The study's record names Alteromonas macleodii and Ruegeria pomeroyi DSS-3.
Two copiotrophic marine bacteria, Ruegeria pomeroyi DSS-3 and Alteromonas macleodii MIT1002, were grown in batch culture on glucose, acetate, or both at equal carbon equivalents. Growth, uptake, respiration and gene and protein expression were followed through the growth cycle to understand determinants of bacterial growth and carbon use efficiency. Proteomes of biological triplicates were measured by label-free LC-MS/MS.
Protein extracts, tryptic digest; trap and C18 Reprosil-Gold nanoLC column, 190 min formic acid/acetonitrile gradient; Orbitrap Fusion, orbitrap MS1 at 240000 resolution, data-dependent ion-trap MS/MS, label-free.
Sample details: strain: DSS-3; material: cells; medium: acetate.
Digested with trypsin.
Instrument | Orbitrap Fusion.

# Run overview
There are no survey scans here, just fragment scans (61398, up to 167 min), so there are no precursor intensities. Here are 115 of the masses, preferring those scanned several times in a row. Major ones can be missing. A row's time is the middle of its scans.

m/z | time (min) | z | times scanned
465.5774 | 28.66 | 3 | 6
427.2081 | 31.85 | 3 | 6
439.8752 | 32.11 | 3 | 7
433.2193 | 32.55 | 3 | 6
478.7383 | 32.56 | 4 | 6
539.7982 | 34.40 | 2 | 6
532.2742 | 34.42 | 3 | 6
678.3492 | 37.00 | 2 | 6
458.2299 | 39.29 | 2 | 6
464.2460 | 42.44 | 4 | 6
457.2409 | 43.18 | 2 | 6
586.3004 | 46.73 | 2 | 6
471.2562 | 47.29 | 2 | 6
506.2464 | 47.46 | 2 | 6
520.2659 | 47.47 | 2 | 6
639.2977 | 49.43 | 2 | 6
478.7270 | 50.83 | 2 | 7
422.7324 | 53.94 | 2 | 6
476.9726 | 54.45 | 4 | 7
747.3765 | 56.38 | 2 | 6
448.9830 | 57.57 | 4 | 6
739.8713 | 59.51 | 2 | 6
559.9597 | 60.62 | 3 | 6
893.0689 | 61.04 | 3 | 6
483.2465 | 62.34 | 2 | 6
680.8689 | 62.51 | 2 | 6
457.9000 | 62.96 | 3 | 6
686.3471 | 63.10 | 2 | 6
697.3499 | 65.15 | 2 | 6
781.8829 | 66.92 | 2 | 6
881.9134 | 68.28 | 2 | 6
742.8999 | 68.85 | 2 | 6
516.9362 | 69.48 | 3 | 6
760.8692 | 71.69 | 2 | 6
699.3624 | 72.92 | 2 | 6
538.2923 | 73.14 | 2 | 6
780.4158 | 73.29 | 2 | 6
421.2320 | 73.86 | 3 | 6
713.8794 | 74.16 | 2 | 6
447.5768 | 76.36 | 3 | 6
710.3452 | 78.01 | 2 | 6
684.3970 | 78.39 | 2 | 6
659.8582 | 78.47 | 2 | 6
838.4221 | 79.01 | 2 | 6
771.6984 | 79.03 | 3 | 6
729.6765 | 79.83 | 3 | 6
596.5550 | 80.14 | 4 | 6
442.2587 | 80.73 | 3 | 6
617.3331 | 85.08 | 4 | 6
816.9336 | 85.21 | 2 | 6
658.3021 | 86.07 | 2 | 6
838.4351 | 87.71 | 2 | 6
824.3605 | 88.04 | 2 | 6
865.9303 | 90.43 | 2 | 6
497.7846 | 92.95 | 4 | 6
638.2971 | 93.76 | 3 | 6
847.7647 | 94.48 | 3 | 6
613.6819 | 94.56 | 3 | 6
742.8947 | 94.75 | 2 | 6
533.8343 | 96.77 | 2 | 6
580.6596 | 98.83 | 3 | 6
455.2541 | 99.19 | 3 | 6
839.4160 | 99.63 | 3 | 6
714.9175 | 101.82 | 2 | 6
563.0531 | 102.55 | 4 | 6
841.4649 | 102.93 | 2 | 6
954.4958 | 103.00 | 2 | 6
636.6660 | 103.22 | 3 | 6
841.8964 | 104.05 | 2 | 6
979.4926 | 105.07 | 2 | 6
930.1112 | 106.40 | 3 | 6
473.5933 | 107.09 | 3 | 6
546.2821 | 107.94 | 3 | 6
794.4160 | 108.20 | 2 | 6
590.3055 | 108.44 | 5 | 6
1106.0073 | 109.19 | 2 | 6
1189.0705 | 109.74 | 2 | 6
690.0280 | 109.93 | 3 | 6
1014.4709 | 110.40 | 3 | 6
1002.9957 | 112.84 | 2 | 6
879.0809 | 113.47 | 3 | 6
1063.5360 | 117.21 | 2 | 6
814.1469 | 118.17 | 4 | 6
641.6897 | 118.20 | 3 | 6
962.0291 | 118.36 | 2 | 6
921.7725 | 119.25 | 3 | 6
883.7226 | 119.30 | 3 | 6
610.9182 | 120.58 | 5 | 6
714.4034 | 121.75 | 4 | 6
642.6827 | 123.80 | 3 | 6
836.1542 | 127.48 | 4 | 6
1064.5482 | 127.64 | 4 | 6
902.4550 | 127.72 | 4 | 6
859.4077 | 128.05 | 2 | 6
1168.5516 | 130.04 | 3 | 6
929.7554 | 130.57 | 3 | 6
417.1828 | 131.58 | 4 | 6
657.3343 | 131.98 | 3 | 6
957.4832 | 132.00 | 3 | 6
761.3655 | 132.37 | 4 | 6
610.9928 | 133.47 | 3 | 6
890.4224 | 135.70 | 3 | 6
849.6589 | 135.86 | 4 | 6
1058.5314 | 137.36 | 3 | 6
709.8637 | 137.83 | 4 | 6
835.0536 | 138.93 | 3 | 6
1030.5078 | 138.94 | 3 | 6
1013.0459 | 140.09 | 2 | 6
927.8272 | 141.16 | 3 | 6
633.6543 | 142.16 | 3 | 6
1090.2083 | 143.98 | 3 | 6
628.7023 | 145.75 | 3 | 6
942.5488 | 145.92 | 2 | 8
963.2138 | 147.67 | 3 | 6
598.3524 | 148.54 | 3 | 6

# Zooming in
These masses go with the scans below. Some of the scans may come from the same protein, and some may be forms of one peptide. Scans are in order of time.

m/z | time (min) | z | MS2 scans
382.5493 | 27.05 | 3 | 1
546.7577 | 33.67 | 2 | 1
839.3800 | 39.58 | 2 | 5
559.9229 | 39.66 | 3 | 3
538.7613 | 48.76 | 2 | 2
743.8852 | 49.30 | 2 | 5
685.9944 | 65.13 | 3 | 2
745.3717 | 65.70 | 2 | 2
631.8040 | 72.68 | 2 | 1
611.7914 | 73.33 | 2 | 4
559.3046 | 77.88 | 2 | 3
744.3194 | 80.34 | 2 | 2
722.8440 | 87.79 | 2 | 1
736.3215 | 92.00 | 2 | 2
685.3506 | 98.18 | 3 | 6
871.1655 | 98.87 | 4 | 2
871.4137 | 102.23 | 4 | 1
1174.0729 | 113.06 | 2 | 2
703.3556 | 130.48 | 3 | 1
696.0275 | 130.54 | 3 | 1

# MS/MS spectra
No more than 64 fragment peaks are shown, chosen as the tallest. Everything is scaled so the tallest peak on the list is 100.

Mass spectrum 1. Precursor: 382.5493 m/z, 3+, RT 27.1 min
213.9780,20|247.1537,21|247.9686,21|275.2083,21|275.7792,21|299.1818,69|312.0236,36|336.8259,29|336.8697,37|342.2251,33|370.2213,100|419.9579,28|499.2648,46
Labelled peaks: 275.2083 [y2 +KK]; 299.1818 [b3 +RAA]; 370.2213 [b4 +A]; 499.2648 [b5 +E]; 342.2251 [a4]
Best hit: RAAAEEELKK with an M+1 precursor
Confidence: high
From: Tellurite resistance protein (SPO2986, Q5LP64)

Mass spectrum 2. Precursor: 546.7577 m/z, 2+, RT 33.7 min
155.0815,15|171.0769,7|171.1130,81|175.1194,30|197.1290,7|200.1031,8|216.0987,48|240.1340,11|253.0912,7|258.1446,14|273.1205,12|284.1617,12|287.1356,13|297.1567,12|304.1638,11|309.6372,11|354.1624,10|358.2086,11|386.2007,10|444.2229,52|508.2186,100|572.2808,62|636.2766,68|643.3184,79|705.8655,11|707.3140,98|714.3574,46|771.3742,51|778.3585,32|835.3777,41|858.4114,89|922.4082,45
Labelled peaks: 175.1194 [y1 +R]; 304.1638 [y2 +E]; 508.2186 [y4 +GM(ox)]; 636.2766 [y5 +Q]; 707.3140 [y6 +A]; 354.1624 [y6^2+]; 778.3585 [y7 +A]; 835.3777 [y8 +G]; 922.4082 [y9 +S]; 171.1130 [b2 +GL]; 258.1446 [b3 +S]; 386.2007 [b5 +GA]; 287.1356 [y2-NH3]; 444.2229 [y4-CH4SO]; 572.2808 [y5-CH4SO]; 309.6372 [y5-H2O^2+]; 643.3184 [y6-CH4SO]; 714.3574 [y7-CH4SO]; 771.3742 [y8-CH4SO]; 858.4114 [y9-CH4SO]; 240.1340 [b3-H2O]; 297.1567 [b4-H2O]; 358.2086 [a5]; 200.1031 [int AQ]; 216.0987 [int SGA]
Best hit: GLSGAAQGM(ox)ER
Confidence: very high
From: Uridylate kinase (pyrH, Q5LSV4)

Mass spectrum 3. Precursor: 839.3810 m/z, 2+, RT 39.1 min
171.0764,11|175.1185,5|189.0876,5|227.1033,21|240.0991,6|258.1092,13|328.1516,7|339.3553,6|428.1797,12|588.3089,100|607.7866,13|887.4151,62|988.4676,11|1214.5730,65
Labelled peaks: 175.1185 [y1 +R]; 588.3089 [y5]; 887.4151 [y8 +PSD]; 988.4676 [y9 +T]; 1214.5730 [y11 +PE]; 607.7866 [y11^2+]; 189.0876 [b2 +TS]; 171.0764 [b2-H2O]; 258.1092 [b3-H2O]; 227.1033 [int PE]; 328.1516 [int PET]; 428.1797 [int DPSQ]
Best hit: TSSTSPETPSDPSQTR
Confidence: high
From: Uridylate kinase (pyrH, Q5LSV4)

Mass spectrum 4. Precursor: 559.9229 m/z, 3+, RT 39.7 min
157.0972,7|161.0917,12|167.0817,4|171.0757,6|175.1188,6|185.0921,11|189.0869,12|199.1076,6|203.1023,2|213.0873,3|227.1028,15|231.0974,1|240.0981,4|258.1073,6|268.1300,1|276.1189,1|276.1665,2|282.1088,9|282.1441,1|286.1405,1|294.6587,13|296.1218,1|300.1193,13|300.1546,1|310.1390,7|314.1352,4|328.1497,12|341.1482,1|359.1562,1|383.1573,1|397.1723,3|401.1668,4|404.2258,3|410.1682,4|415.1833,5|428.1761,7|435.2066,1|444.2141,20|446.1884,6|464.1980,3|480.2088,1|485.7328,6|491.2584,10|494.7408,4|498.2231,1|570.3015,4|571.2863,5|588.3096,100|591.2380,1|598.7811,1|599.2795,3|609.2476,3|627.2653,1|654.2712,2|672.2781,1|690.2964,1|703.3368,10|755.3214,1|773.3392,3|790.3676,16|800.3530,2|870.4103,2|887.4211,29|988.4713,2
The same neutral mass as scan 3, at another charge. The peaks in common include scan 3's b2, y1, y5, y8 and y9.
Labelled peaks: 175.1188 [y1 +R]; 276.1665 [y2 +T]; 404.2258 [y3 +Q]; 491.2584 [y4 +S]; 588.3096 [y5 +P]; 294.6587 [y5^2+]; 703.3368 [y6 +D]; 790.3676 [y7 +S]; 887.4211 [y8 +P]; 444.2141 [y8^2+]; 988.4713 [y9 +T]; 494.7408 [y9^2+]; 189.0869 [b2 +TS]; 276.1189 [b3 +S]; 464.1980 [b5 +TS]; 690.2964 [b7 +PE]; 570.3015 [y5-H2O]; 571.2863 [y5-NH3]; 435.2066 [y8-H2O^2+]; 485.7328 [y9-H2O^2+]; 598.7811 [y11-H2O^2+]; 171.0757 [b2-H2O]; 258.1073 [b3-H2O]; 359.1562 [b4-H2O]; 446.1884 [b5-H2O]; 672.2781 [b7-H2O]; 161.0917 [a2]; 157.0972 [int SP-CO]; 167.0817 [int SP-H2O]; 185.0921 [int SP]; 199.1076 [int TP]; 203.1023 [int ET-CO]; 213.0873 [int DP]; 227.1028 [int PE]; 231.0974 [int ET]; 268.1300 [int TSP-H2O]; 282.1088 [int PSD-H2O]; 286.1405 [int TSP]; 296.1218 [int SPE-H2O]; 300.1193 [int PSD]; 310.1390 [int PET-H2O]; 314.1352 [int SPE]; 328.1497 [int PET]; 397.1723 [int PSDP]; 401.1668 [int TPSD]; 415.1833 [int TSPE]; 428.1761 [int DPSQ]; 627.2653 [int PETPSD]
Best hit: TSSTSPETPSDPSQTR
Confidence: very high
From: Uridylate kinase (pyrH, Q5LSV4)

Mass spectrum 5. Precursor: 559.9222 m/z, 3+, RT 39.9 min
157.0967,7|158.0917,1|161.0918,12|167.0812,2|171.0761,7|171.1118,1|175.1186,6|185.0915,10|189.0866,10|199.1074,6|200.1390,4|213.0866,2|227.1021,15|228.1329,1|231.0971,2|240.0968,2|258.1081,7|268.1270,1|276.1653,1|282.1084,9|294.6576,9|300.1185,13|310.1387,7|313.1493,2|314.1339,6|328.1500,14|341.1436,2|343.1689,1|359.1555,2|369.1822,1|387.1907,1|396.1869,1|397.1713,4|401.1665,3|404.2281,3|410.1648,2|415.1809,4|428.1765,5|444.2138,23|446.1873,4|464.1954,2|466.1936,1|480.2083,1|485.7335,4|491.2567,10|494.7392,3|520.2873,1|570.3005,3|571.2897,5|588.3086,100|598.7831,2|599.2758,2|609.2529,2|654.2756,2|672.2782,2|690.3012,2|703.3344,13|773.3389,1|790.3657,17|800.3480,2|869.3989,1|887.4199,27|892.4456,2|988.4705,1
The same precursor as scan 4 and at about the same time. Recurring here: scan 4's y5, y5^2+, y6, y7, y8, y8^2+, y9 and y9^2+.
Labelled peaks: 175.1186 [y1 +R]; 276.1653 [y2 +T]; 404.2281 [y3 +Q]; 491.2567 [y4 +S]; 588.3086 [y5 +P]; 294.6576 [y5^2+]; 703.3344 [y6 +D]; 790.3657 [y7 +S]; 887.4199 [y8 +P]; 444.2138 [y8^2+]; 988.4705 [y9 +T]; 494.7392 [y9^2+]; 189.0866 [b2 +TS]; 464.1954 [b5 +STS]; 158.0917 [y1-NH3]; 570.3005 [y5-H2O]; 343.1689 [y6-H2O^2+]; 485.7335 [y9-H2O^2+]; 598.7831 [y11-H2O^2+]; 599.2758 [y11-NH3^2+]; 171.0761 [b2-H2O]; 258.1081 [b3-H2O]; 359.1555 [b4-H2O]; 446.1873 [b5-H2O]; 672.2782 [b7-H2O]; 161.0918 [a2]; 157.0967 [int SP-CO]; 167.0812 [int SP-H2O]; 171.1118 [int TP-CO]; 185.0915 [int SP]; 199.1074 [int TP]; 213.0866 [int DP]; 227.1021 [int PE]; 231.0971 [int ET]; 282.1084 [int PSD-H2O]; 300.1185 [int PSD]; 310.1387 [int PET-H2O]; 313.1493 [int PSQ]; 314.1339 [int SPE]; 328.1500 [int PET]; 397.1713 [int PSDP]; 401.1665 [int TPSD]; 415.1809 [int TSPE]; 428.1765 [int DPSQ]
Best hit: TSSTSPETPSDPSQTR
Confidence: very high
From: Uridylate kinase (pyrH, Q5LSV4)

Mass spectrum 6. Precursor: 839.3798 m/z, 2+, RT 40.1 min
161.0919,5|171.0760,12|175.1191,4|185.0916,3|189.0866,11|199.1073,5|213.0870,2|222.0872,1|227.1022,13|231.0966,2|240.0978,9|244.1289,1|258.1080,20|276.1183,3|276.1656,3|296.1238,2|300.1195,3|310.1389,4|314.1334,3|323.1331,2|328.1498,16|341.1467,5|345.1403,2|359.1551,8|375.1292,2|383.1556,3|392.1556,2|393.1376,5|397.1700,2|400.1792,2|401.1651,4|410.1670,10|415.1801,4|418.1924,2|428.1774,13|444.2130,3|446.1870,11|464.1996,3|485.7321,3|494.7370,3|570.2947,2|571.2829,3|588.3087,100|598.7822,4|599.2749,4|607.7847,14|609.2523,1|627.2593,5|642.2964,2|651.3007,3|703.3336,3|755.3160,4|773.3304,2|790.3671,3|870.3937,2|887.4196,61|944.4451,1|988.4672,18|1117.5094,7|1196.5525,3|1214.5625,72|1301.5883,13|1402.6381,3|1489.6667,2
The same neutral mass as scan 5, at another charge and at about the same time. The peaks in common include that scan's y2, y5, y6, y7, y8, y8^2+, y9 and y9^2+.
Labelled peaks: 175.1191 [y1 +R]; 276.1656 [y2 +T]; 588.3087 [y5 +PSQ]; 703.3336 [y6 +D]; 790.3671 [y7 +S]; 887.4196 [y8 +P]; 444.2130 [y8^2+]; 988.4672 [y9 +T]; 494.7370 [y9^2+]; 1117.5094 [y10 +E]; 1214.5625 [y11 +P]; 607.7847 [y11^2+]; 1301.5883 [y12 +S]; 651.3007 [y12^2+]; 1402.6381 [y13 +T]; 1489.6667 [y14 +S]; 189.0866 [b2 +TS]; 276.1183 [b3 +S]; 464.1996 [b5 +TS]; 570.2947 [y5-H2O]; 571.2829 [y5-NH3]; 485.7321 [y9-H2O^2+]; 1196.5525 [y11-H2O]; 598.7822 [y11-H2O^2+]; 599.2749 [y11-NH3^2+]; 642.2964 [y12-H2O^2+]; 171.0760 [b2-H2O]; 258.1080 [b3-H2O]; 359.1551 [b4-H2O]; 446.1870 [b5-H2O]; 773.3304 [b8-H2O]; 161.0919 [a2]; 185.0916 [int SP]; 199.1073 [int TP]; 213.0870 [int DP]; 227.1022 [int PE]; 231.0966 [int ET]; 296.1238 [int SPE-H2O]; 300.1195 [int PSD]; 310.1389 [int PET-H2O]; 314.1334 [int SPE]; 328.1498 [int PET]; 397.1700 [int PSDP]; 401.1651 [int TPSD]; 415.1801 [int TSPE]; 428.1774 [int DPSQ]; 627.2593 [int PETPSD]
Best hit: TSSTSPETPSDPSQTR
Confidence: very high
From: Uridylate kinase (pyrH, Q5LSV4)

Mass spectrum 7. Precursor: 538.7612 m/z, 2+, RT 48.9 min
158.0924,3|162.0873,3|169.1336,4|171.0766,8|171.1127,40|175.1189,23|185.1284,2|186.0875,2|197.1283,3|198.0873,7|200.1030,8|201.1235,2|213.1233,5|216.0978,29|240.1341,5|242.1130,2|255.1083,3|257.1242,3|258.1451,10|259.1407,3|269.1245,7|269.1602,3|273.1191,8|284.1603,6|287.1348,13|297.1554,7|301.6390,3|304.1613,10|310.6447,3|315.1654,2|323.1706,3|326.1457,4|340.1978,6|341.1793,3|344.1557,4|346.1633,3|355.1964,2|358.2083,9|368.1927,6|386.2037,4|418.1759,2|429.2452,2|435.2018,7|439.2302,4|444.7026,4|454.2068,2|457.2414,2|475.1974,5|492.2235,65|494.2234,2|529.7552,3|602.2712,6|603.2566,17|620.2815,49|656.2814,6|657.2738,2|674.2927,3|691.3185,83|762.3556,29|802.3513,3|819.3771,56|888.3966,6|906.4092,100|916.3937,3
Compared with scan 2, the neutral mass is about 15.99 Da lighter. The peaks in common include scan 2's b2, b3, b5, y1 and y2. Shifted by that mass, divided by the ion's charge: that scan's y4 to 492.2235, y5 to 620.2815, y6 to 691.3185, y6^2+ to 346.1633, y7 to 762.3556.
Labelled peaks: 175.1189 [y1 +R]; 304.1613 [y2 +E]; 435.2018 [y3 +M]; 492.2235 [y4 +G]; 620.2815 [y5 +Q]; 310.6447 [y5^2+]; 691.3185 [y6 +A]; 346.1633 [y6^2+]; 762.3556 [y7 +A]; 819.3771 [y8 +G]; 906.4092 [y9 +S]; 171.1127 [b2 +GL]; 258.1451 [b3 +S]; 315.1654 [b4 +G]; 386.2037 [b5 +A]; 457.2414 [b6 +A]; 158.0924 [y1-NH3]; 287.1348 [y2-NH3]; 418.1759 [y3-NH3]; 475.1974 [y4-NH3]; 602.2712 [y5-H2O]; 603.2566 [y5-NH3]; 301.6390 [y5-H2O^2+]; 674.2927 [y6-NH3]; 802.3513 [y8-NH3]; 888.3966 [y9-H2O]; 444.7026 [y9-H2O^2+]; 240.1341 [b3-H2O]; 297.1554 [b4-H2O]; 368.1927 [b5-H2O]; 439.2302 [b6-H2O]; 358.2083 [a5]; 429.2452 [a6]; 529.7552 [prec-H2O^2+]; 186.0875 [int QG]; 198.0873 [int SGA-H2O]; 200.1030 [int AQ]; 201.1235 [int LS]; 216.0978 [int SGA]; 257.1242 [int AQG]
Best hit: GLSGAAQGMER
Confidence: very high
From: Uridylate kinase (pyrH, Q5LSV4)

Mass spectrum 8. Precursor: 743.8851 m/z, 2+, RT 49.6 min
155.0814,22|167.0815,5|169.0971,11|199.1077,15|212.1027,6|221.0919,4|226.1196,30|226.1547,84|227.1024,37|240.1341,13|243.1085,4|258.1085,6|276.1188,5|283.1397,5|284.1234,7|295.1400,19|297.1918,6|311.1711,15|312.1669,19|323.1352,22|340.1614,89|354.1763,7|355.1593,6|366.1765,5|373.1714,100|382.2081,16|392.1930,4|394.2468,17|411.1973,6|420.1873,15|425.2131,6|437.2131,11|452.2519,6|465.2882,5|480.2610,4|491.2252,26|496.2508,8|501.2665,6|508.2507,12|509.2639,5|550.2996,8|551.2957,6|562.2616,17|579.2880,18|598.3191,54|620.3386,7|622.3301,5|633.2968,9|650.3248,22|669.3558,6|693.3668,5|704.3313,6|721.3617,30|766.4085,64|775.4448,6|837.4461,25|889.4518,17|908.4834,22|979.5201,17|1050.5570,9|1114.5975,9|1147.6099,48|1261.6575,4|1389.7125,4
Labelled peaks: none made
Best hit: no peptide assigned

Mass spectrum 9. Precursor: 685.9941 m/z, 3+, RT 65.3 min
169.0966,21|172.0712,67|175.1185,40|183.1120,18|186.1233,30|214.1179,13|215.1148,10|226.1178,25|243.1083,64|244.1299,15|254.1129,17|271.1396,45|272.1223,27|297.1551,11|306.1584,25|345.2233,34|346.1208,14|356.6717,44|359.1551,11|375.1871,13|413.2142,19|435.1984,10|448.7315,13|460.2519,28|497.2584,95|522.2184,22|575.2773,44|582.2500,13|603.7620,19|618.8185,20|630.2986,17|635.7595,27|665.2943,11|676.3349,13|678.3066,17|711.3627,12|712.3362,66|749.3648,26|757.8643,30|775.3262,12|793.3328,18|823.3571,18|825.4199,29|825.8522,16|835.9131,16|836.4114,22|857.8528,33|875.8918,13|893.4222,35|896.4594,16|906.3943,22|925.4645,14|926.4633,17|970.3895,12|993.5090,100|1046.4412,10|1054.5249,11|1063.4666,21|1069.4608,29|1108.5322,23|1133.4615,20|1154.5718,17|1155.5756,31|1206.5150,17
Labelled peaks: 175.1185 [y1 +R]; 345.2233 [y3 +AV]; 460.2519 [y4 +D]; 575.2773 [y5 +D]; 712.3362 [y6 +H]; 356.6717 [y6^2+]; 825.4199 [y7 +L]; 413.2142 [y7^2+]; 896.4594 [y8 +A]; 448.7315 [y8^2+]; 993.5090 [y9 +P]; 497.2584 [y9^2+]; 1108.5322 [y10 +D]; 618.8185 [y11^2+ +K]; 676.3349 [y12^2+ +D]; 757.8643 [y13^2+ +Y]; 835.9131 [y15^2+ +GV]; 893.4222 [y16^2+ +D]; 172.0712 [b2 +NG]; 271.1396 [b3 +V]; 1063.4666 [b10]; 254.1129 [b3-NH3]; 1046.4412 [b10-NH3]; 169.0966 [int PA]; 244.1299 [int DK]; 272.1223 [int GVD]; 359.1551 [int DKD]; 522.2184 [int YDKD]; 836.4114 [y15^2+ iso1]
Best hit: NGVDGVYDKDPALHDDAVR
Confidence: very high
From: Uridylate kinase (pyrH, Q5LSV4)
Apparently also in the isolation window: GGQVTDEVHYM(ox)SATEEMR (3+), giving 243.1083 [b3]; 306.1584 [y2]; 435.1984 [y3]; 665.2943 [y5]; 823.3571 [y7]; 970.3895 [y8]; 1133.4615 [y9]

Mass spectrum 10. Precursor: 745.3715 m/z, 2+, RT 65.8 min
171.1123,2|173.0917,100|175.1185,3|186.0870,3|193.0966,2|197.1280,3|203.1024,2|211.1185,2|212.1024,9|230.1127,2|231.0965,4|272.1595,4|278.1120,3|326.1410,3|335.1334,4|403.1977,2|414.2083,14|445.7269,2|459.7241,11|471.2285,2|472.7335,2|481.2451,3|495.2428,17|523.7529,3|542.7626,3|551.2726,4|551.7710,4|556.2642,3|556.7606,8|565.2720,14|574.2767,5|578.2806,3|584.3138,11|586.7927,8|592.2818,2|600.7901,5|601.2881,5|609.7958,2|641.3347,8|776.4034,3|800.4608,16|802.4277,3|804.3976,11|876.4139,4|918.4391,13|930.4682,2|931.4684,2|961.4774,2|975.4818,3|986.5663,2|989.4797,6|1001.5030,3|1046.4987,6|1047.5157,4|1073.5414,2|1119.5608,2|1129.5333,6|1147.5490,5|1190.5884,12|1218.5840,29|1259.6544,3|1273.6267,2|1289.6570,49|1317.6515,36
Labelled peaks: 173.0917 [y2 +PG]; 272.1595 [y3 +V]; 414.2083 [b4]; 471.2285 [b5 +G]; 584.3138 [b6 +I]; 641.3347 [b7 +G]; 804.3976 [b8 +Y]; 918.4391 [b9 +N]; 459.7241 [b9^2+]; 989.4797 [b10 +A]; 495.2428 [b10^2+]; 1046.4987 [b11 +G]; 523.7529 [b11^2+]; 1147.5490 [b12 +T]; 574.2767 [b12^2+]; 1218.5840 [b13 +A]; 609.7958 [b13^2+]; 1317.6515 [b14 +V]; 1001.5030 [y11-H2O]; 211.1185 [b2-NH3]; 1129.5333 [b12-H2O]; 565.2720 [b12-H2O^2+]; 600.7901 [b13-H2O^2+]; 601.2881 [b13-NH3^2+]; 776.4034 [a8]; 961.4774 [a10]; 1190.5884 [a13]; 1289.6570 [a14]; 171.1123 [int GI]; 186.0870 [int NA]; 197.1280 [int VP]; 212.1024 [int AGT-H2O]; 230.1127 [int AGT]; 278.1120 [int YN]; 335.1334 [int GYN]
Best hit: ARADGIGYNAGTAVPG
Confidence: very high
From: Tellurite resistance protein (SPO2986, Q5LP64)

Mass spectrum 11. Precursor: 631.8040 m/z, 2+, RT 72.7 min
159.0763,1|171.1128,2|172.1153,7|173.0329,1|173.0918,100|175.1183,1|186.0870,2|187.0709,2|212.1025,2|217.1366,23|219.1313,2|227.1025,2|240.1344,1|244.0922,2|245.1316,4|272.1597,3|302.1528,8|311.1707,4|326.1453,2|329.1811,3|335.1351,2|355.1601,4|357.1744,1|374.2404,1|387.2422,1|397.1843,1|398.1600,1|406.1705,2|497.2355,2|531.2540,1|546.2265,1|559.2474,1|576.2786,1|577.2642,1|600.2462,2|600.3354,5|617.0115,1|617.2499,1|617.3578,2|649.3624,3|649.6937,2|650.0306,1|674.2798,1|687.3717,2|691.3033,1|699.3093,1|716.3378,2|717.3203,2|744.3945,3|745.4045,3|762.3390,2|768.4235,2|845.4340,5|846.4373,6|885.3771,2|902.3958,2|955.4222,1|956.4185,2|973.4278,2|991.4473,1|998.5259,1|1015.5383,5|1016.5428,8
Against scan 10, this peptide measures about 227.13 Da lighter. Recurring here: that scan's y2 and y3. Moved by the same mass: that scan's b4 to 187.0709 (b2 here), b5 to 244.0922 (b3 here), b6 to 357.1744 (b4 here), b8 to 577.2642 (b6 here), b9 to 691.3033 (b7 here).
Labelled peaks: 173.0918 [y2 +PG]; 272.1597 [y3 +V]; 187.0709 [b2 +AD]; 244.0922 [b3 +G]; 357.1744 [b4 +I]; 577.2642 [b6 +GY]; 691.3033 [b7 +N]; 762.3390 [b8 +A]; 991.4473 [b11 +GTA]; 559.2474 [b6-H2O]; 674.2798 [b7-NH3]; 902.3958 [b10-H2O]; 973.4278 [b11-H2O]; 159.0763 [a2]; 329.1811 [a4]; 171.1128 [int GI]; 186.0870 [int NA]; 335.1351 [int GYN]; 406.1705 [int GYNA]
Best hit: ADGIGYNAGTAVPG
Confidence: very high
From: Tellurite resistance protein (SPO2986, Q5LP64)
Apparently also in the isolation window: MIGLTGSPEQVK (2+), giving 245.1316 [b2]; 302.1528 [b3]; 374.2404 [y3]; 600.3354 [y5]; 845.4340 [y8]; 1015.5383 [y10]

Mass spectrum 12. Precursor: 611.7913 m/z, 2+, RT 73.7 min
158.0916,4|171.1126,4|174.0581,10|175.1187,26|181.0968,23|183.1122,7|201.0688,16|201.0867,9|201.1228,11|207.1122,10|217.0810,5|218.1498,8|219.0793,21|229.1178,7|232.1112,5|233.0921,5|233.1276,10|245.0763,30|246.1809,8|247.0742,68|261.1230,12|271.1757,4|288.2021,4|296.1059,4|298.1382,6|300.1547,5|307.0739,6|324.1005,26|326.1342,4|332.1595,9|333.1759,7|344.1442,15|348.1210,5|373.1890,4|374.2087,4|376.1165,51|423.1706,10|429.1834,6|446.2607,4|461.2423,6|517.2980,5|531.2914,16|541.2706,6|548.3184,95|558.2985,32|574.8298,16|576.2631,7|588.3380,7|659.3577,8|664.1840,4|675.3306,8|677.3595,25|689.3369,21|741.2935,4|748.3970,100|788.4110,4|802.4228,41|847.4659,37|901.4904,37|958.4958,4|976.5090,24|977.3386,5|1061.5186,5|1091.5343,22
Labelled peaks: 175.1187 [y1 +R]; 288.2021 [y2 +I]; 548.3184 [y4 +PY]; 677.3595 [y5 +E]; 748.3970 [y6 +A]; 847.4659 [y7 +V]; 976.5090 [y8 +E]; 1091.5343 [y9 +D]; 247.0742 [b2 +MD]; 376.1165 [b3 +E]; 158.0916 [y1-NH3]; 271.1757 [y2-NH3]; 531.2914 [y4-NH3]; 958.4958 [y8-H2O]; 219.0793 [a2]; 348.1210 [a3]; 171.1126 [int VA]; 201.0867 [int AE]; 201.1228 [int EV-CO]; 217.0810 [int DE-CO]; 229.1178 [int EV]; 233.1276 [int PY-CO]; 245.0763 [int DE]; 261.1230 [int PY]; 298.1382 [int AEP]; 300.1547 [int EVA]; 326.1342 [int DEV-H2O]; 344.1442 [int DEV]; 374.2087 [int PYI]
Best hit: MDEVAEPYIR
Confidence: very high
From: Uridylate kinase (pyrH, Q5LSV4)

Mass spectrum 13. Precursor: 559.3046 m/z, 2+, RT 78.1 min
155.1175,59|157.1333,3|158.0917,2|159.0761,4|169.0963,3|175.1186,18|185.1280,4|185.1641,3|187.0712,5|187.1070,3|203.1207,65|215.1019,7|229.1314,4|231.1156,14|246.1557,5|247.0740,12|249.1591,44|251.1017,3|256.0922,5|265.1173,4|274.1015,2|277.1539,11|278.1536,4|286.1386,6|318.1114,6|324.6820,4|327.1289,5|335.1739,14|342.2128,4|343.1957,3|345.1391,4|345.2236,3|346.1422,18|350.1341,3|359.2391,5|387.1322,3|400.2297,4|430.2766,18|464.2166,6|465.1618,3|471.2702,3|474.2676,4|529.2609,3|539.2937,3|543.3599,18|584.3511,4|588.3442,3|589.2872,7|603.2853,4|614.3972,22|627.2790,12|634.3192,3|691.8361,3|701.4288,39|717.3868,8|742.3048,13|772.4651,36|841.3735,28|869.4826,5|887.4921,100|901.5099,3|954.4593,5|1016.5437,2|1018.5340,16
Labelled peaks: 175.1186 [y1 +R]; 246.1557 [y2 +A]; 359.2391 [y3 +L]; 430.2766 [y4 +A]; 543.3599 [y5 +I]; 614.3972 [y6 +A]; 701.4288 [y7 +S]; 772.4651 [y8 +A]; 887.4921 [y9 +D]; 1018.5340 [y10 +M]; 231.1156 [b2 +VM]; 346.1422 [b3 +D]; 158.0917 [y1-NH3]; 229.1314 [y2-NH3]; 342.2128 [y3-NH3]; 869.4826 [y9-H2O]; 203.1207 [a2]; 157.1333 [int AI-CO]; 159.0761 [int AS]; 185.1280 [int AI]; 187.0712 [int DA]; 247.0740 [int MD]; 256.0922 [int DAS-H2O]; 274.1015 [int DAS]; 318.1114 [int MDA]; 343.1957 [int ASAI]; 345.1391 [int DASA]
Best hit: VMDASAIALAR
Confidence: very high
From: Uridylate kinase (pyrH, Q5LSV4)

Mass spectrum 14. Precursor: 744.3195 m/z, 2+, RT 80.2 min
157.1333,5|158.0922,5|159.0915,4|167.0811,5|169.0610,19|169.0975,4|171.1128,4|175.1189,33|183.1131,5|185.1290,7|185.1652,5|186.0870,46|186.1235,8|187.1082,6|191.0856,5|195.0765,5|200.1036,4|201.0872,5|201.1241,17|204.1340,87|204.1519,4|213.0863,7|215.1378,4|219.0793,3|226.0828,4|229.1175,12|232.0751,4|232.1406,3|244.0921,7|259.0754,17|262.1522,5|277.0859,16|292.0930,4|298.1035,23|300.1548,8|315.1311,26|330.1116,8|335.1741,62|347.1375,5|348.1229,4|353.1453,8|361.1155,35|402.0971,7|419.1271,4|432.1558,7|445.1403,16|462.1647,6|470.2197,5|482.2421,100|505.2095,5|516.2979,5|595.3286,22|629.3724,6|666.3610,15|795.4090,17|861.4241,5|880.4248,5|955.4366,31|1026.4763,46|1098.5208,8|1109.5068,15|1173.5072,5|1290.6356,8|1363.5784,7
Labelled peaks: 204.1340 [y2 +GK]; 335.1741 [y3 +M]; 482.2421 [y4 +F]; 595.3286 [y5 +I]; 666.3610 [y6 +A]; 795.4090 [y7 +E]; 955.4366 [y8 +C(cam)]; 1026.4763 [y9 +A]; 1173.5072 [y10 +M(ox)]; 186.0870 [b2 +AN]; 315.1311 [b3 +E]; 462.1647 [b4 +M(ox)]; 186.1235 [y2-H2O]; 187.1082 [y2-NH3]; 1109.5068 [y10-CH4SO]; 169.0610 [b2-NH3]; 298.1035 [b3-NH3]; 445.1403 [b4-NH3]; 158.0922 [a2]; 157.1333 [int AI-CO]; 185.1290 [int AI]; 191.0856 [int M(ox)A-CO]; 201.0872 [int EA]; 219.0793 [int M(ox)A]; 226.0828 [int NE-H2O]; 232.0751 [int AC(cam)]; 244.0921 [int NE]; 259.0754 [int EM(ox)-H2O]; 277.0859 [int EM(ox)]; 330.1116 [int EM(ox)A-H2O]; 348.1229 [int EM(ox)A]; 361.1155 [int AC(cam)E]; 432.1558 [int AC(cam)EA]
Best hit: ANEM(ox)AC(cam)EAIFMGK
Confidence: very high
From: Uridylate kinase (pyrH, Q5LSV4)

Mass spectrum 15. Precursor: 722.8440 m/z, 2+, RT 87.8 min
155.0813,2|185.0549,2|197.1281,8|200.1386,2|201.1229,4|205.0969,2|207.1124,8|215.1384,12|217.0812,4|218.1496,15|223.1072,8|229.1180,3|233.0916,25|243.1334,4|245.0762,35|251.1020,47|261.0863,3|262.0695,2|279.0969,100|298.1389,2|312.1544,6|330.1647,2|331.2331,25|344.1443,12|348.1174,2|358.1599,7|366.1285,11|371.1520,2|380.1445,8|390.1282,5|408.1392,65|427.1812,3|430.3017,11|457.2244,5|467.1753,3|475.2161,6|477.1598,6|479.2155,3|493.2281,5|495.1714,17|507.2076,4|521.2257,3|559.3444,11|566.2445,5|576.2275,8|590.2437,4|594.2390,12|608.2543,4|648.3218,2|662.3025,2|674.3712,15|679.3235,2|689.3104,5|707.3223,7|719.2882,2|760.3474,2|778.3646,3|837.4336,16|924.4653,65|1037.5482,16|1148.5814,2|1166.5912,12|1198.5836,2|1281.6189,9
Labelled peaks: 218.1496 [y2 +AK]; 331.2331 [y3 +L]; 430.3017 [y4 +V]; 559.3444 [y5 +E]; 674.3712 [y6 +D]; 837.4336 [y7 +Y]; 924.4653 [y8 +S]; 1037.5482 [y9 +I]; 1166.5912 [y10 +E]; 1281.6189 [y11 +D]; 279.0969 [b2 +YD]; 408.1392 [b3 +E]; 521.2257 [b4 +I]; 608.2543 [b5 +S]; 200.1386 [y2-H2O]; 201.1229 [y2-NH3]; 1148.5814 [y10-H2O]; 261.0863 [b2-H2O]; 390.1282 [b3-H2O]; 590.2437 [b5-H2O]; 251.1020 [a2]; 380.1445 [a3]; 493.2281 [a4]; 215.1384 [int EI-CO]; 217.0812 [int DE-CO]; 229.1180 [int EV]; 243.1334 [int EI]; 245.0762 [int DE]; 312.1544 [int EIS-H2O]; 330.1647 [int EIS]; 344.1443 [int DEV]; 348.1174 [int SYD-H2O]; 358.1599 [int DEI]; 366.1285 [int SYD]; 479.2155 [int ISYD]; 495.1714 [int SYDE]; 507.2076 [int YDEV]
Best hit: YDEISYDEVLAK
Confidence: very high
From: Uridylate kinase (pyrH, Q5LSV4)

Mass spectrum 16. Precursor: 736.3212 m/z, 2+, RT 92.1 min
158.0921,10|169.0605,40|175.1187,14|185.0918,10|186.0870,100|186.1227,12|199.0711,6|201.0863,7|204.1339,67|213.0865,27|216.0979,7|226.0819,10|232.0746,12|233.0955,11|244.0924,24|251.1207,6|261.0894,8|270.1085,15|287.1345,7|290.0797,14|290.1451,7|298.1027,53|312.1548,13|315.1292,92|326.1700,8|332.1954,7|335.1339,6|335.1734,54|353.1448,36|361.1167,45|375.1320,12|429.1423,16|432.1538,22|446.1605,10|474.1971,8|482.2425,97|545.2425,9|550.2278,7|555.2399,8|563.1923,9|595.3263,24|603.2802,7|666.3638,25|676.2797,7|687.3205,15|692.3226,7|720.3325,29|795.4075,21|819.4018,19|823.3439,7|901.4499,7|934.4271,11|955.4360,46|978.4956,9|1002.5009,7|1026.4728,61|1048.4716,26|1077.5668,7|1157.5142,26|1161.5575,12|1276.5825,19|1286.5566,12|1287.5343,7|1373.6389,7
Against scan 14, this peptide measures about 16.00 Da lighter. Recurring here: that scan's y2, y3, y4, y5, y6, y7, y8 and y9. Moved by the same mass: scan 14's y10 to 1157.5142.
Labelled peaks: 204.1339 [y2 +GK]; 335.1734 [y3 +M]; 482.2425 [y4 +F]; 595.3263 [y5 +I]; 666.3638 [y6 +A]; 795.4075 [y7 +E]; 955.4360 [y8 +C(cam)]; 1026.4728 [y9 +A]; 1157.5142 [y10 +M]; 1286.5566 [y11 +E]; 186.0870 [b2 +AN]; 315.1292 [b3 +E]; 186.1227 [y2-H2O]; 169.0605 [b2-NH3]; 298.1027 [b3-NH3]; 429.1423 [b4-NH3]; 158.0921 [a2]; 287.1345 [a3]; 201.0863 [int EA]; 216.0979 [int NE-CO]; 226.0819 [int NE-H2O]; 232.0746 [int AC(cam)]; 233.0955 [int EM-CO]; 244.0924 [int NE]; 261.0894 [int EM]; 290.0797 [int C(cam)E]; 332.1954 [int AIF]; 361.1167 [int AC(cam)E]; 375.1320 [int NEM]; 432.1538 [int AC(cam)EA]; 474.1971 [int C(cam)EAI]
Best hit: ANEMAC(cam)EAIFMGK
Confidence: very high
From: Uridylate kinase (pyrH, Q5LSV4)
Apparently also in the isolation window: VPDINDVGLMEDR (2+), giving 175.1187 [y1]; 290.1451 [y2]; 312.1548 [b3]; 550.2278 [y4]; 720.3325 [y6]; 819.4018 [y7]; 934.4271 [y8]; 1048.4716 [y9]; 1161.5575 [y10]; 1276.5825 [y11]; 1373.6389 [y12]

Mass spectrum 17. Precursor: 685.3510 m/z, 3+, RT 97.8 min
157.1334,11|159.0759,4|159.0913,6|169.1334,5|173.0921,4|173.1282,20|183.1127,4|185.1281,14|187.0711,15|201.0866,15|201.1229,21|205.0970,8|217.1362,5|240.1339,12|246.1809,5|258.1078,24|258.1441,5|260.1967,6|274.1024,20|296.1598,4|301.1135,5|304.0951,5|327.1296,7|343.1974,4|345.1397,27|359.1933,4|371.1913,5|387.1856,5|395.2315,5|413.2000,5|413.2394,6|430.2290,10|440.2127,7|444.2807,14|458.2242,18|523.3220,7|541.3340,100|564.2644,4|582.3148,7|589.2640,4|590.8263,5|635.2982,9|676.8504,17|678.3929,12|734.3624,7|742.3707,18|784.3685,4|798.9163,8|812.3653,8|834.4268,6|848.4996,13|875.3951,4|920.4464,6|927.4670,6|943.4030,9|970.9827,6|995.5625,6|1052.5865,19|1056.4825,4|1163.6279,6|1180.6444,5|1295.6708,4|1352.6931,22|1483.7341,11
Labelled peaks: 246.1809 [y2 +VK]; 444.2807 [y4 +PT]; 541.3340 [y5 +P]; 678.3929 [y6 +H]; 848.4996 [y8 +GL]; 995.5625 [y9 +F]; 1052.5865 [y10 +G]; 1180.6444 [y11 +Q]; 590.8263 [y11^2+]; 1295.6708 [y12 +D]; 1352.6931 [y13 +G]; 676.8504 [y13^2+]; 1483.7341 [y14 +M]; 742.3707 [y14^2+]; 798.9163 [y15^2+ +L]; 834.4268 [y16^2+ +A]; 927.4670 [y18^2+ +GE]; 970.9827 [y19^2+ +S]; 201.1229 [b2 +IS]; 258.1441 [b3 +G]; 387.1856 [b4 +E]; 458.2242 [b5 +A]; 523.3220 [y5-H2O]; 1163.6279 [y11-NH3]; 582.3148 [y11-NH3^2+]; 183.1127 [b2-H2O]; 240.1339 [b3-H2O]; 440.2127 [b5-H2O]; 173.1282 [a2]; 359.1933 [a4]; 430.2290 [a5]; 157.1334 [int AL-CO]; 159.0759 [int GE-CO]; 173.0921 [int EA-CO]; 185.1281 [int AL]; 187.0711 [int GE]; 201.0866 [int EA]; 205.0970 [int GF]; 258.1078 [int GEA]; 274.1024 [int SGE]; 296.1598 [int PPT]; 301.1135 [int GDQ]; 304.0951 [int MGD]; 345.1397 [int SGEA]; 371.1913 [int GEAL]; 395.2315 [int PPTV]
Best hit: ISGEALMGDQGFGLHPPTVK
Confidence: very high
From: Uridylate kinase (pyrH, Q5LSV4)

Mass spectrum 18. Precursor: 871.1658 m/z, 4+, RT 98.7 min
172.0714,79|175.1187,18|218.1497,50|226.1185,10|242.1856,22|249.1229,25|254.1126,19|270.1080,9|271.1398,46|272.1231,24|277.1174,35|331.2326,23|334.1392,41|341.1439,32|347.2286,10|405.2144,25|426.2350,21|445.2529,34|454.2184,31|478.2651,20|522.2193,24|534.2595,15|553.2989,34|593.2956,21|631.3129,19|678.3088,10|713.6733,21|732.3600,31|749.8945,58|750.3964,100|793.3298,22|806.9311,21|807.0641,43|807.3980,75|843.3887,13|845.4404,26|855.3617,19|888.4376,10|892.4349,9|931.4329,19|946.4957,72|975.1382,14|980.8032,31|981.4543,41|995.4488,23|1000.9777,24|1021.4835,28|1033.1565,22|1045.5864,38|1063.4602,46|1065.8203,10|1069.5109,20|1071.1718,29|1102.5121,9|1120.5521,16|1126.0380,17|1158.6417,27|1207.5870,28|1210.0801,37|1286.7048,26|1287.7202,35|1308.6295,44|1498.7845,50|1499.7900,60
Compared with scan 9, this peptide measures about 1425.67 Da heavier. Recurring here: scan 9's b2, b3 and b10. Shifted by that mass, divided by the ion's charge: that scan's y6^2+ to 1069.5109 (y18^2+ here), y7^2+ to 1126.0380 (y19^2+ here), y9^2+ to 1210.0801 (y21^2+ here).
Labelled peaks: 218.1497 [y2 +AK]; 331.2326 [y3 +L]; 534.2595 [y13^3+]; 1000.9777 [y17^2+]; 1069.5109 [y18^2+ +H]; 1126.0380 [y19^2+ +L]; 1210.0801 [y21^2+ +PA]; 807.0641 [y21^3+]; 980.8032 [y25^3+]; 1071.1718 [y28^3+ +DGV]; 172.0714 [b2 +NG]; 271.1398 [b3 +V]; 1063.4602 [b10]; 454.2184 [y8-NH3^2+]; 254.1126 [b3-NH3]; 931.4329 [b9-NH3]; 732.3600 [b14-H2O^2+]; 272.1231 [int GVD]; 522.2193 [int YDKD]; 807.3980 [y21^3+ iso1]
Best hit: NGVDGVYDKDPALHDDAVRYDEISYDEVLAK
Confidence: high
From: Uridylate kinase (pyrH, Q5LSV4)
Apparently also in the isolation window: KLPDGALVTLTADAAAGR (2+), giving 175.1187 [y1]; 242.1856 [b2]; 445.2529 [y5]; 631.3129 [y7]; 845.4404 [y9]; 946.4957 [y10]; 1158.6417 [y12]; 1286.7048 [y14]; 1498.7845 [y16]

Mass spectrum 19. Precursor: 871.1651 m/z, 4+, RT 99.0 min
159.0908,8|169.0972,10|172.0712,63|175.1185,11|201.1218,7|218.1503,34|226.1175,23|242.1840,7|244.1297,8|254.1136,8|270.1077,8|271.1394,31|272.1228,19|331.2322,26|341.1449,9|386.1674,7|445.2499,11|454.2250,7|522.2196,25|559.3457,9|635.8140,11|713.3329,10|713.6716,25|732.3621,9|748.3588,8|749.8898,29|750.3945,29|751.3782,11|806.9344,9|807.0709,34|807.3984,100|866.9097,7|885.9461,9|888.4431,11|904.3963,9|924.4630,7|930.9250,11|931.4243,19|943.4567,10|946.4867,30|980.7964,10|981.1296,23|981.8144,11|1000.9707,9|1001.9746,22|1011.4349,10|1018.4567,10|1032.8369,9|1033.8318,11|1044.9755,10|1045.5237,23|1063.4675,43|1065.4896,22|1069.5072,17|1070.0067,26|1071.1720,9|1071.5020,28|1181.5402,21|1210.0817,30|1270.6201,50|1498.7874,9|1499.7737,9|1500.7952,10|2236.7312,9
Same precursor as scan 18 and at about the same time. Recurring here: scan 18's y2, y3, y17^2+, y18^2+, y21^2+, y21^3+, y25^3+ and y28^3+.
Labelled peaks: 218.1503 [y2 +AK]; 331.2322 [y3 +L]; 559.3457 [y5 +EV]; 924.4630 [y8 +SYD]; 885.9461 [y15^2+]; 943.4567 [y16^2+ +D]; 1000.9707 [y17^2+ +D]; 1069.5072 [y18^2+ +H]; 713.3329 [y18^3+]; 1210.0817 [y21^2+ +PAL]; 807.0709 [y21^3+]; 980.7964 [y25^3+]; 1032.8369 [y27^3+ +GV]; 1071.1720 [y28^3+ +D]; 172.0712 [b2 +NG]; 271.1394 [b3 +V]; 386.1674 [b4 +D]; 1063.4675 [b10]; 201.1218 [y2-NH3]; 454.2250 [y8-NH3^2+]; 254.1136 [b3-NH3]; 931.4243 [b9-NH3]; 732.3621 [b14-H2O^2+]; 866.9097 [prec-NH3^4+]; 272.1228 [int GVD]; 522.2196 [int YDKD]; 713.6716 [y18^3+ iso1]; 981.1296 [y25^3+ iso1]; 1070.0067 [y18^2+ iso1]; 1071.5020 [y28^3+ iso1]
Best hit: NGVDGVYDKDPALHDDAVRYDEISYDEVLAK
Confidence: high
From: Uridylate kinase (pyrH, Q5LSV4)

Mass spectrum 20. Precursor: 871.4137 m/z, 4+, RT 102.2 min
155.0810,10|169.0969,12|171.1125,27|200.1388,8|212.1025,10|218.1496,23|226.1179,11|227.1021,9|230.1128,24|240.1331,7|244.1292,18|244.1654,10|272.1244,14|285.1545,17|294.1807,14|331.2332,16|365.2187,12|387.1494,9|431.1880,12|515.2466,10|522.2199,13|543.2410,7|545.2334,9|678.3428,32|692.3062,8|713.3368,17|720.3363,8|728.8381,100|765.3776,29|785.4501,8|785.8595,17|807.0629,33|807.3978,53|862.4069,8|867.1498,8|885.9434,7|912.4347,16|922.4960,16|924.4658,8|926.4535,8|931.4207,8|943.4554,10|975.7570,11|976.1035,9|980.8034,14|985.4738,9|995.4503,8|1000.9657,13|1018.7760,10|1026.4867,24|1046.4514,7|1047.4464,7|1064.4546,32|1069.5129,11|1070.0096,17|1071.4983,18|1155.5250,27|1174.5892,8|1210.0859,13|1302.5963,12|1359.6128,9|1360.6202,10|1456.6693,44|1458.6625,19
Compared with scan 18, the neutral mass is about 0.99 Da heavier. The peaks in common include scan 18's y2, y3, y17^2+, y18^2+, y21^2+, y21^3+ and y25^3+. Shifted by that mass: scan 18's b3 to 272.1244, b10 to 1064.4546.
Labelled peaks: 218.1496 [y2 +AK]; 331.2332 [y3 +L]; 924.4658 [y8]; 885.9434 [y15^2+]; 943.4554 [y16^2+ +D]; 1000.9657 [y17^2+ +D]; 1069.5129 [y18^2+ +H]; 713.3368 [y18^3+]; 1210.0859 [y21^2+ +PAL]; 807.0629 [y21^3+]; 926.4535 [y24^3+ +DKD]; 980.8034 [y25^3+ +Y]; 272.1244 [b3 +N(deam)GV]; 387.1494 [b4 +D]; 543.2410 [b6 +GV]; 1064.4546 [b10]; 200.1388 [y2-H2O]; 931.4207 [b9-H2O]; 1046.4514 [b10-H2O]; 244.1292 [a3]; 515.2466 [a6]; 867.1498 [prec-NH3^4+]; 522.2199 [int YDKD]; 807.3978 [y21^3+ iso1]; 1047.4464 [b10-H2O iso1]; 1070.0096 [y18^2+ iso1]
Best hit: N(deam)GVDGVYDKDPALHDDAVRYDEISYDEVLAK
Confidence: high
From: Uridylate kinase (pyrH, Q5LSV4)

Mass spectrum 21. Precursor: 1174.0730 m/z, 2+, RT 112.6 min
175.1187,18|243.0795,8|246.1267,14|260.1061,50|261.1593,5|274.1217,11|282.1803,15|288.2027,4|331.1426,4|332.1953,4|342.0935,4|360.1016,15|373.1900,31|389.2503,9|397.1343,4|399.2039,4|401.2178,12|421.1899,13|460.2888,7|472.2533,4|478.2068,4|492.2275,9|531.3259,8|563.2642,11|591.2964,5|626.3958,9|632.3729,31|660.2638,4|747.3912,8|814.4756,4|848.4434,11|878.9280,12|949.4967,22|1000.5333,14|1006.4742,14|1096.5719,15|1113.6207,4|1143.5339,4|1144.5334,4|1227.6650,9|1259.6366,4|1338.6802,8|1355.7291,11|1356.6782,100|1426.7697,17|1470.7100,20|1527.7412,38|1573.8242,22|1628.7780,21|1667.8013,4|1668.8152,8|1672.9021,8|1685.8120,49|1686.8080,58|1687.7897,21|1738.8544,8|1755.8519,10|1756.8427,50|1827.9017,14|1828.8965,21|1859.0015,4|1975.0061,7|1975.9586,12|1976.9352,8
Labelled peaks: 175.1187 [y1 +R]; 288.2027 [y2 +L]; 389.2503 [y3 +T]; 460.2888 [y4 +A]; 531.3259 [y5 +A]; 632.3729 [y6 +T]; 747.3912 [y7 +D]; 848.4434 [y8 +T]; 949.4967 [y9 +T]; 1096.5719 [y10 +F]; 1259.6366 [y11 +Y]; 1356.6782 [y12 +P]; 1470.7100 [y13 +N]; 1527.7412 [y14 +G]; 1628.7780 [y15 +T]; 1685.8120 [y16 +G]; 1756.8427 [y17 +A]; 878.9280 [y17^2+]; 1827.9017 [y18 +A]; 260.1061 [b2 +VC(cam)]; 373.1900 [b3 +I]; 591.2964 [b5 +FA]; 1338.6802 [y12-H2O]; 1667.8013 [y16-H2O]; 1738.8544 [y17-H2O]; 246.1267 [int C(cam)I-CO]; 261.1593 [int IF]; 274.1217 [int C(cam)I]; 332.1953 [int IFA]; 421.1899 [int C(cam)IF]; 492.2275 [int C(cam)IFA]; 1668.8152 [y16-H2O iso1]; 1686.8080 [y16 iso1]; 1828.8965 [y18 iso1]
Best hit: VC(cam)IFAAGTGNPYFTTDTAATLR
Confidence: very high
From: Uridylate kinase (pyrH, Q5LSV4)

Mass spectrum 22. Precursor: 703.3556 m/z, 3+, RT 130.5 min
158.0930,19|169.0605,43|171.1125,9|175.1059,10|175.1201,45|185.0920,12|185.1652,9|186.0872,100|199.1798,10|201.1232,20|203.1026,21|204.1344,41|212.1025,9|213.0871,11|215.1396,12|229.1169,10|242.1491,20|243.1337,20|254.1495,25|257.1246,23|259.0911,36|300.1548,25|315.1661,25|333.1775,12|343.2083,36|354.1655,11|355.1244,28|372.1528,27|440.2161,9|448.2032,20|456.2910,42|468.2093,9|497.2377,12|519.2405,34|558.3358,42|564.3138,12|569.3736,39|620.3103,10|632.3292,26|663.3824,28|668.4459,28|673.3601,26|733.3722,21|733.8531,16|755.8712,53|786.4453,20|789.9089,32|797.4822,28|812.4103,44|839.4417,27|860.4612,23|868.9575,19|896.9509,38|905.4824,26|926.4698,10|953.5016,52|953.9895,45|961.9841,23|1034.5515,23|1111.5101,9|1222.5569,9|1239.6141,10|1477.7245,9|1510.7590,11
Labelled peaks: 204.1344 [y2 +GK]; 333.1775 [y3 +E]; 448.2032 [y4 +D]; 519.2405 [y5 +A]; 632.3292 [y6 +I]; 755.8712 [y14^2+]; 812.4103 [y15^2+ +I]; 868.9575 [y16^2+ +L]; 926.4698 [y17^2+ +D]; 961.9841 [y18^2+ +A]; 186.0872 [b2 +AN]; 257.1246 [b3 +A]; 372.1528 [b4 +D]; 315.1661 [y3-H2O]; 1222.5569 [y11-NH3]; 169.0605 [b2-NH3]; 355.1244 [b4-NH3]; 468.2093 [b5-NH3]; 158.0930 [a2]; 300.1548 [int ADL]
Best hit: ANADLIGTIQESLQIADEGK plus a sodium ion in place of a proton (+21.982 Da), site not determined
Confidence: high
From: Tellurite resistance protein (SPO2986, Q5LP64)

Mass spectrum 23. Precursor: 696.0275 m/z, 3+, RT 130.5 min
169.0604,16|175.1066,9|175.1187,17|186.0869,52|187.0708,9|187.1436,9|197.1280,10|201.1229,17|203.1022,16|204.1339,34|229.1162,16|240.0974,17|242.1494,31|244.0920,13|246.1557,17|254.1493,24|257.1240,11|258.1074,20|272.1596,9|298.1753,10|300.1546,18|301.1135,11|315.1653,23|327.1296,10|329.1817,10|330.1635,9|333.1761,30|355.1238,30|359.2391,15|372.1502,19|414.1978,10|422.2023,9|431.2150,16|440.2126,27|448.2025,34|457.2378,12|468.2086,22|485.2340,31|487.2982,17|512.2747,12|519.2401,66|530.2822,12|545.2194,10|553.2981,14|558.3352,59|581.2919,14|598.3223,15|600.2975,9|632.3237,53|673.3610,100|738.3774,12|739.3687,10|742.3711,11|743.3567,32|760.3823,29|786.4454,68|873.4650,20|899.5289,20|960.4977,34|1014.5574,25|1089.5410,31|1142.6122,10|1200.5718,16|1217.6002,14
Relative to scan 22, this peptide measures about 21.98 Da lighter. The peaks in common include that scan's b2, b3, b4, y2, y3, y4, y5 and y6.
Labelled peaks: 204.1339 [y2 +GK]; 333.1761 [y3 +E]; 448.2025 [y4 +D]; 519.2401 [y5 +A]; 632.3237 [y6 +I]; 760.3823 [y7 +Q]; 873.4650 [y8 +L]; 960.4977 [y9 +S]; 1089.5410 [y10 +E]; 1217.6002 [y11 +Q]; 186.0869 [b2 +AN]; 257.1240 [b3 +A]; 372.1502 [b4 +D]; 485.2340 [b5 +L]; 598.3223 [b6 +I]; 315.1653 [y3-H2O]; 742.3711 [y7-H2O]; 743.3567 [y7-NH3]; 1200.5718 [y11-NH3]; 600.2975 [y11-H2O^2+]; 169.0604 [b2-NH3]; 240.0974 [b3-NH3]; 355.1238 [b4-NH3]; 468.2086 [b5-NH3]; 581.2919 [b6-NH3]; 738.3774 [b8-H2O]; 457.2378 [a5]; 187.0708 [int AD]; 201.1229 [int SL]; 229.1162 [int DL]; 242.1494 [int IQ]; 254.1493 [int IGT-H2O]; 258.1074 [int QE]; 272.1596 [int IGT]; 300.1546 [int ADL]; 301.1135 [int NAD]; 329.1817 [int SLQ]; 330.1635 [int ESL]; 414.1978 [int NADL]
Best hit: ANADLIGTIQESLQIADEGK
Confidence: very high
From: Tellurite resistance protein (SPO2986, Q5LP64)
Apparently also in the isolation window: TTLDVLTAEQDLLDAQLAR (3+), giving 175.1187 [y1]; 203.1022 [b2]; 246.1557 [y2]; 359.2391 [y3]; 431.2150 [b4]; 487.2982 [y4]; 530.2822 [b5]; 558.3352 [y5]; 673.3610 [y6]; 786.4454 [y7]; 899.5289 [y8]; 1014.5574 [y9]; 1142.6122 [y10]

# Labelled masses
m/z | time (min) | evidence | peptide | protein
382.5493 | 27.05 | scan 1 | RAAAEEELKK with an M+1 precursor | Tellurite resistance protein (Q5LP64)
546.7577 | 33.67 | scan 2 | GLSGAAQGM(ox)ER | pyrH
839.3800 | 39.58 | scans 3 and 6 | TSSTSPETPSDPSQTR | pyrH
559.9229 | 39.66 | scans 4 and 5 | TSSTSPETPSDPSQTR | pyrH
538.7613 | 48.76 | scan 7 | GLSGAAQGMER | pyrH
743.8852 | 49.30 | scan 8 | no label | -
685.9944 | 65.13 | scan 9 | NGVDGVYDKDPALHDDAVR | pyrH
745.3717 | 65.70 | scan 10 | ARADGIGYNAGTAVPG | Tellurite resistance protein (Q5LP64)
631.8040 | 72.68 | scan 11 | ADGIGYNAGTAVPG | Tellurite resistance protein (Q5LP64)
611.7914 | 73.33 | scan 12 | MDEVAEPYIR | pyrH
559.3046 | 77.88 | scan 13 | VMDASAIALAR | pyrH
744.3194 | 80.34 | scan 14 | ANEM(ox)AC(cam)EAIFMGK | pyrH
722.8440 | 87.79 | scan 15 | YDEISYDEVLAK | pyrH
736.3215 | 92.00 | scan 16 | ANEMAC(cam)EAIFMGK | pyrH
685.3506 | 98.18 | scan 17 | ISGEALMGDQGFGLHPPTVK | pyrH
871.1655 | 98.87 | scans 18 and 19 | NGVDGVYDKDPALHDDAVRYDEISYDEVLAK | pyrH
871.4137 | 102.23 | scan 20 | N(deam)GVDGVYDKDPALHDDAVRYDEISYDEVLAK | pyrH
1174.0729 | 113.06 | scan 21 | VC(cam)IFAAGTGNPYFTTDTAATLR | pyrH
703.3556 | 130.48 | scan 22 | ANADLIGTIQESLQIADEGK and a sodium ion in place of a proton (+21.982 Da), position not fixed by the fragments | Tellurite resistance protein (Q5LP64)
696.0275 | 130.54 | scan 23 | ANADLIGTIQESLQIADEGK | Tellurite resistance protein (Q5LP64)

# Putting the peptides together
- Scans 1, 10, 11, 22 and 23: 4 peptides of Tellurite resistance protein (SPO2986, Q5LP64). These scans cover residues 336-355, 358-367 and 381-396 of its 396 residues.
- Scans 2, 3, 4, 5, 6, 7, 9, 12, 13, 14, 15, 16, 17, 18, 19, 20 and 21: 10 peptides of Uridylate kinase (pyrH, Q5LSV4). These scans cover residues 2-17, 25-44, 72-82, 119-128, 140-205 and 209-219 of its 251 residues.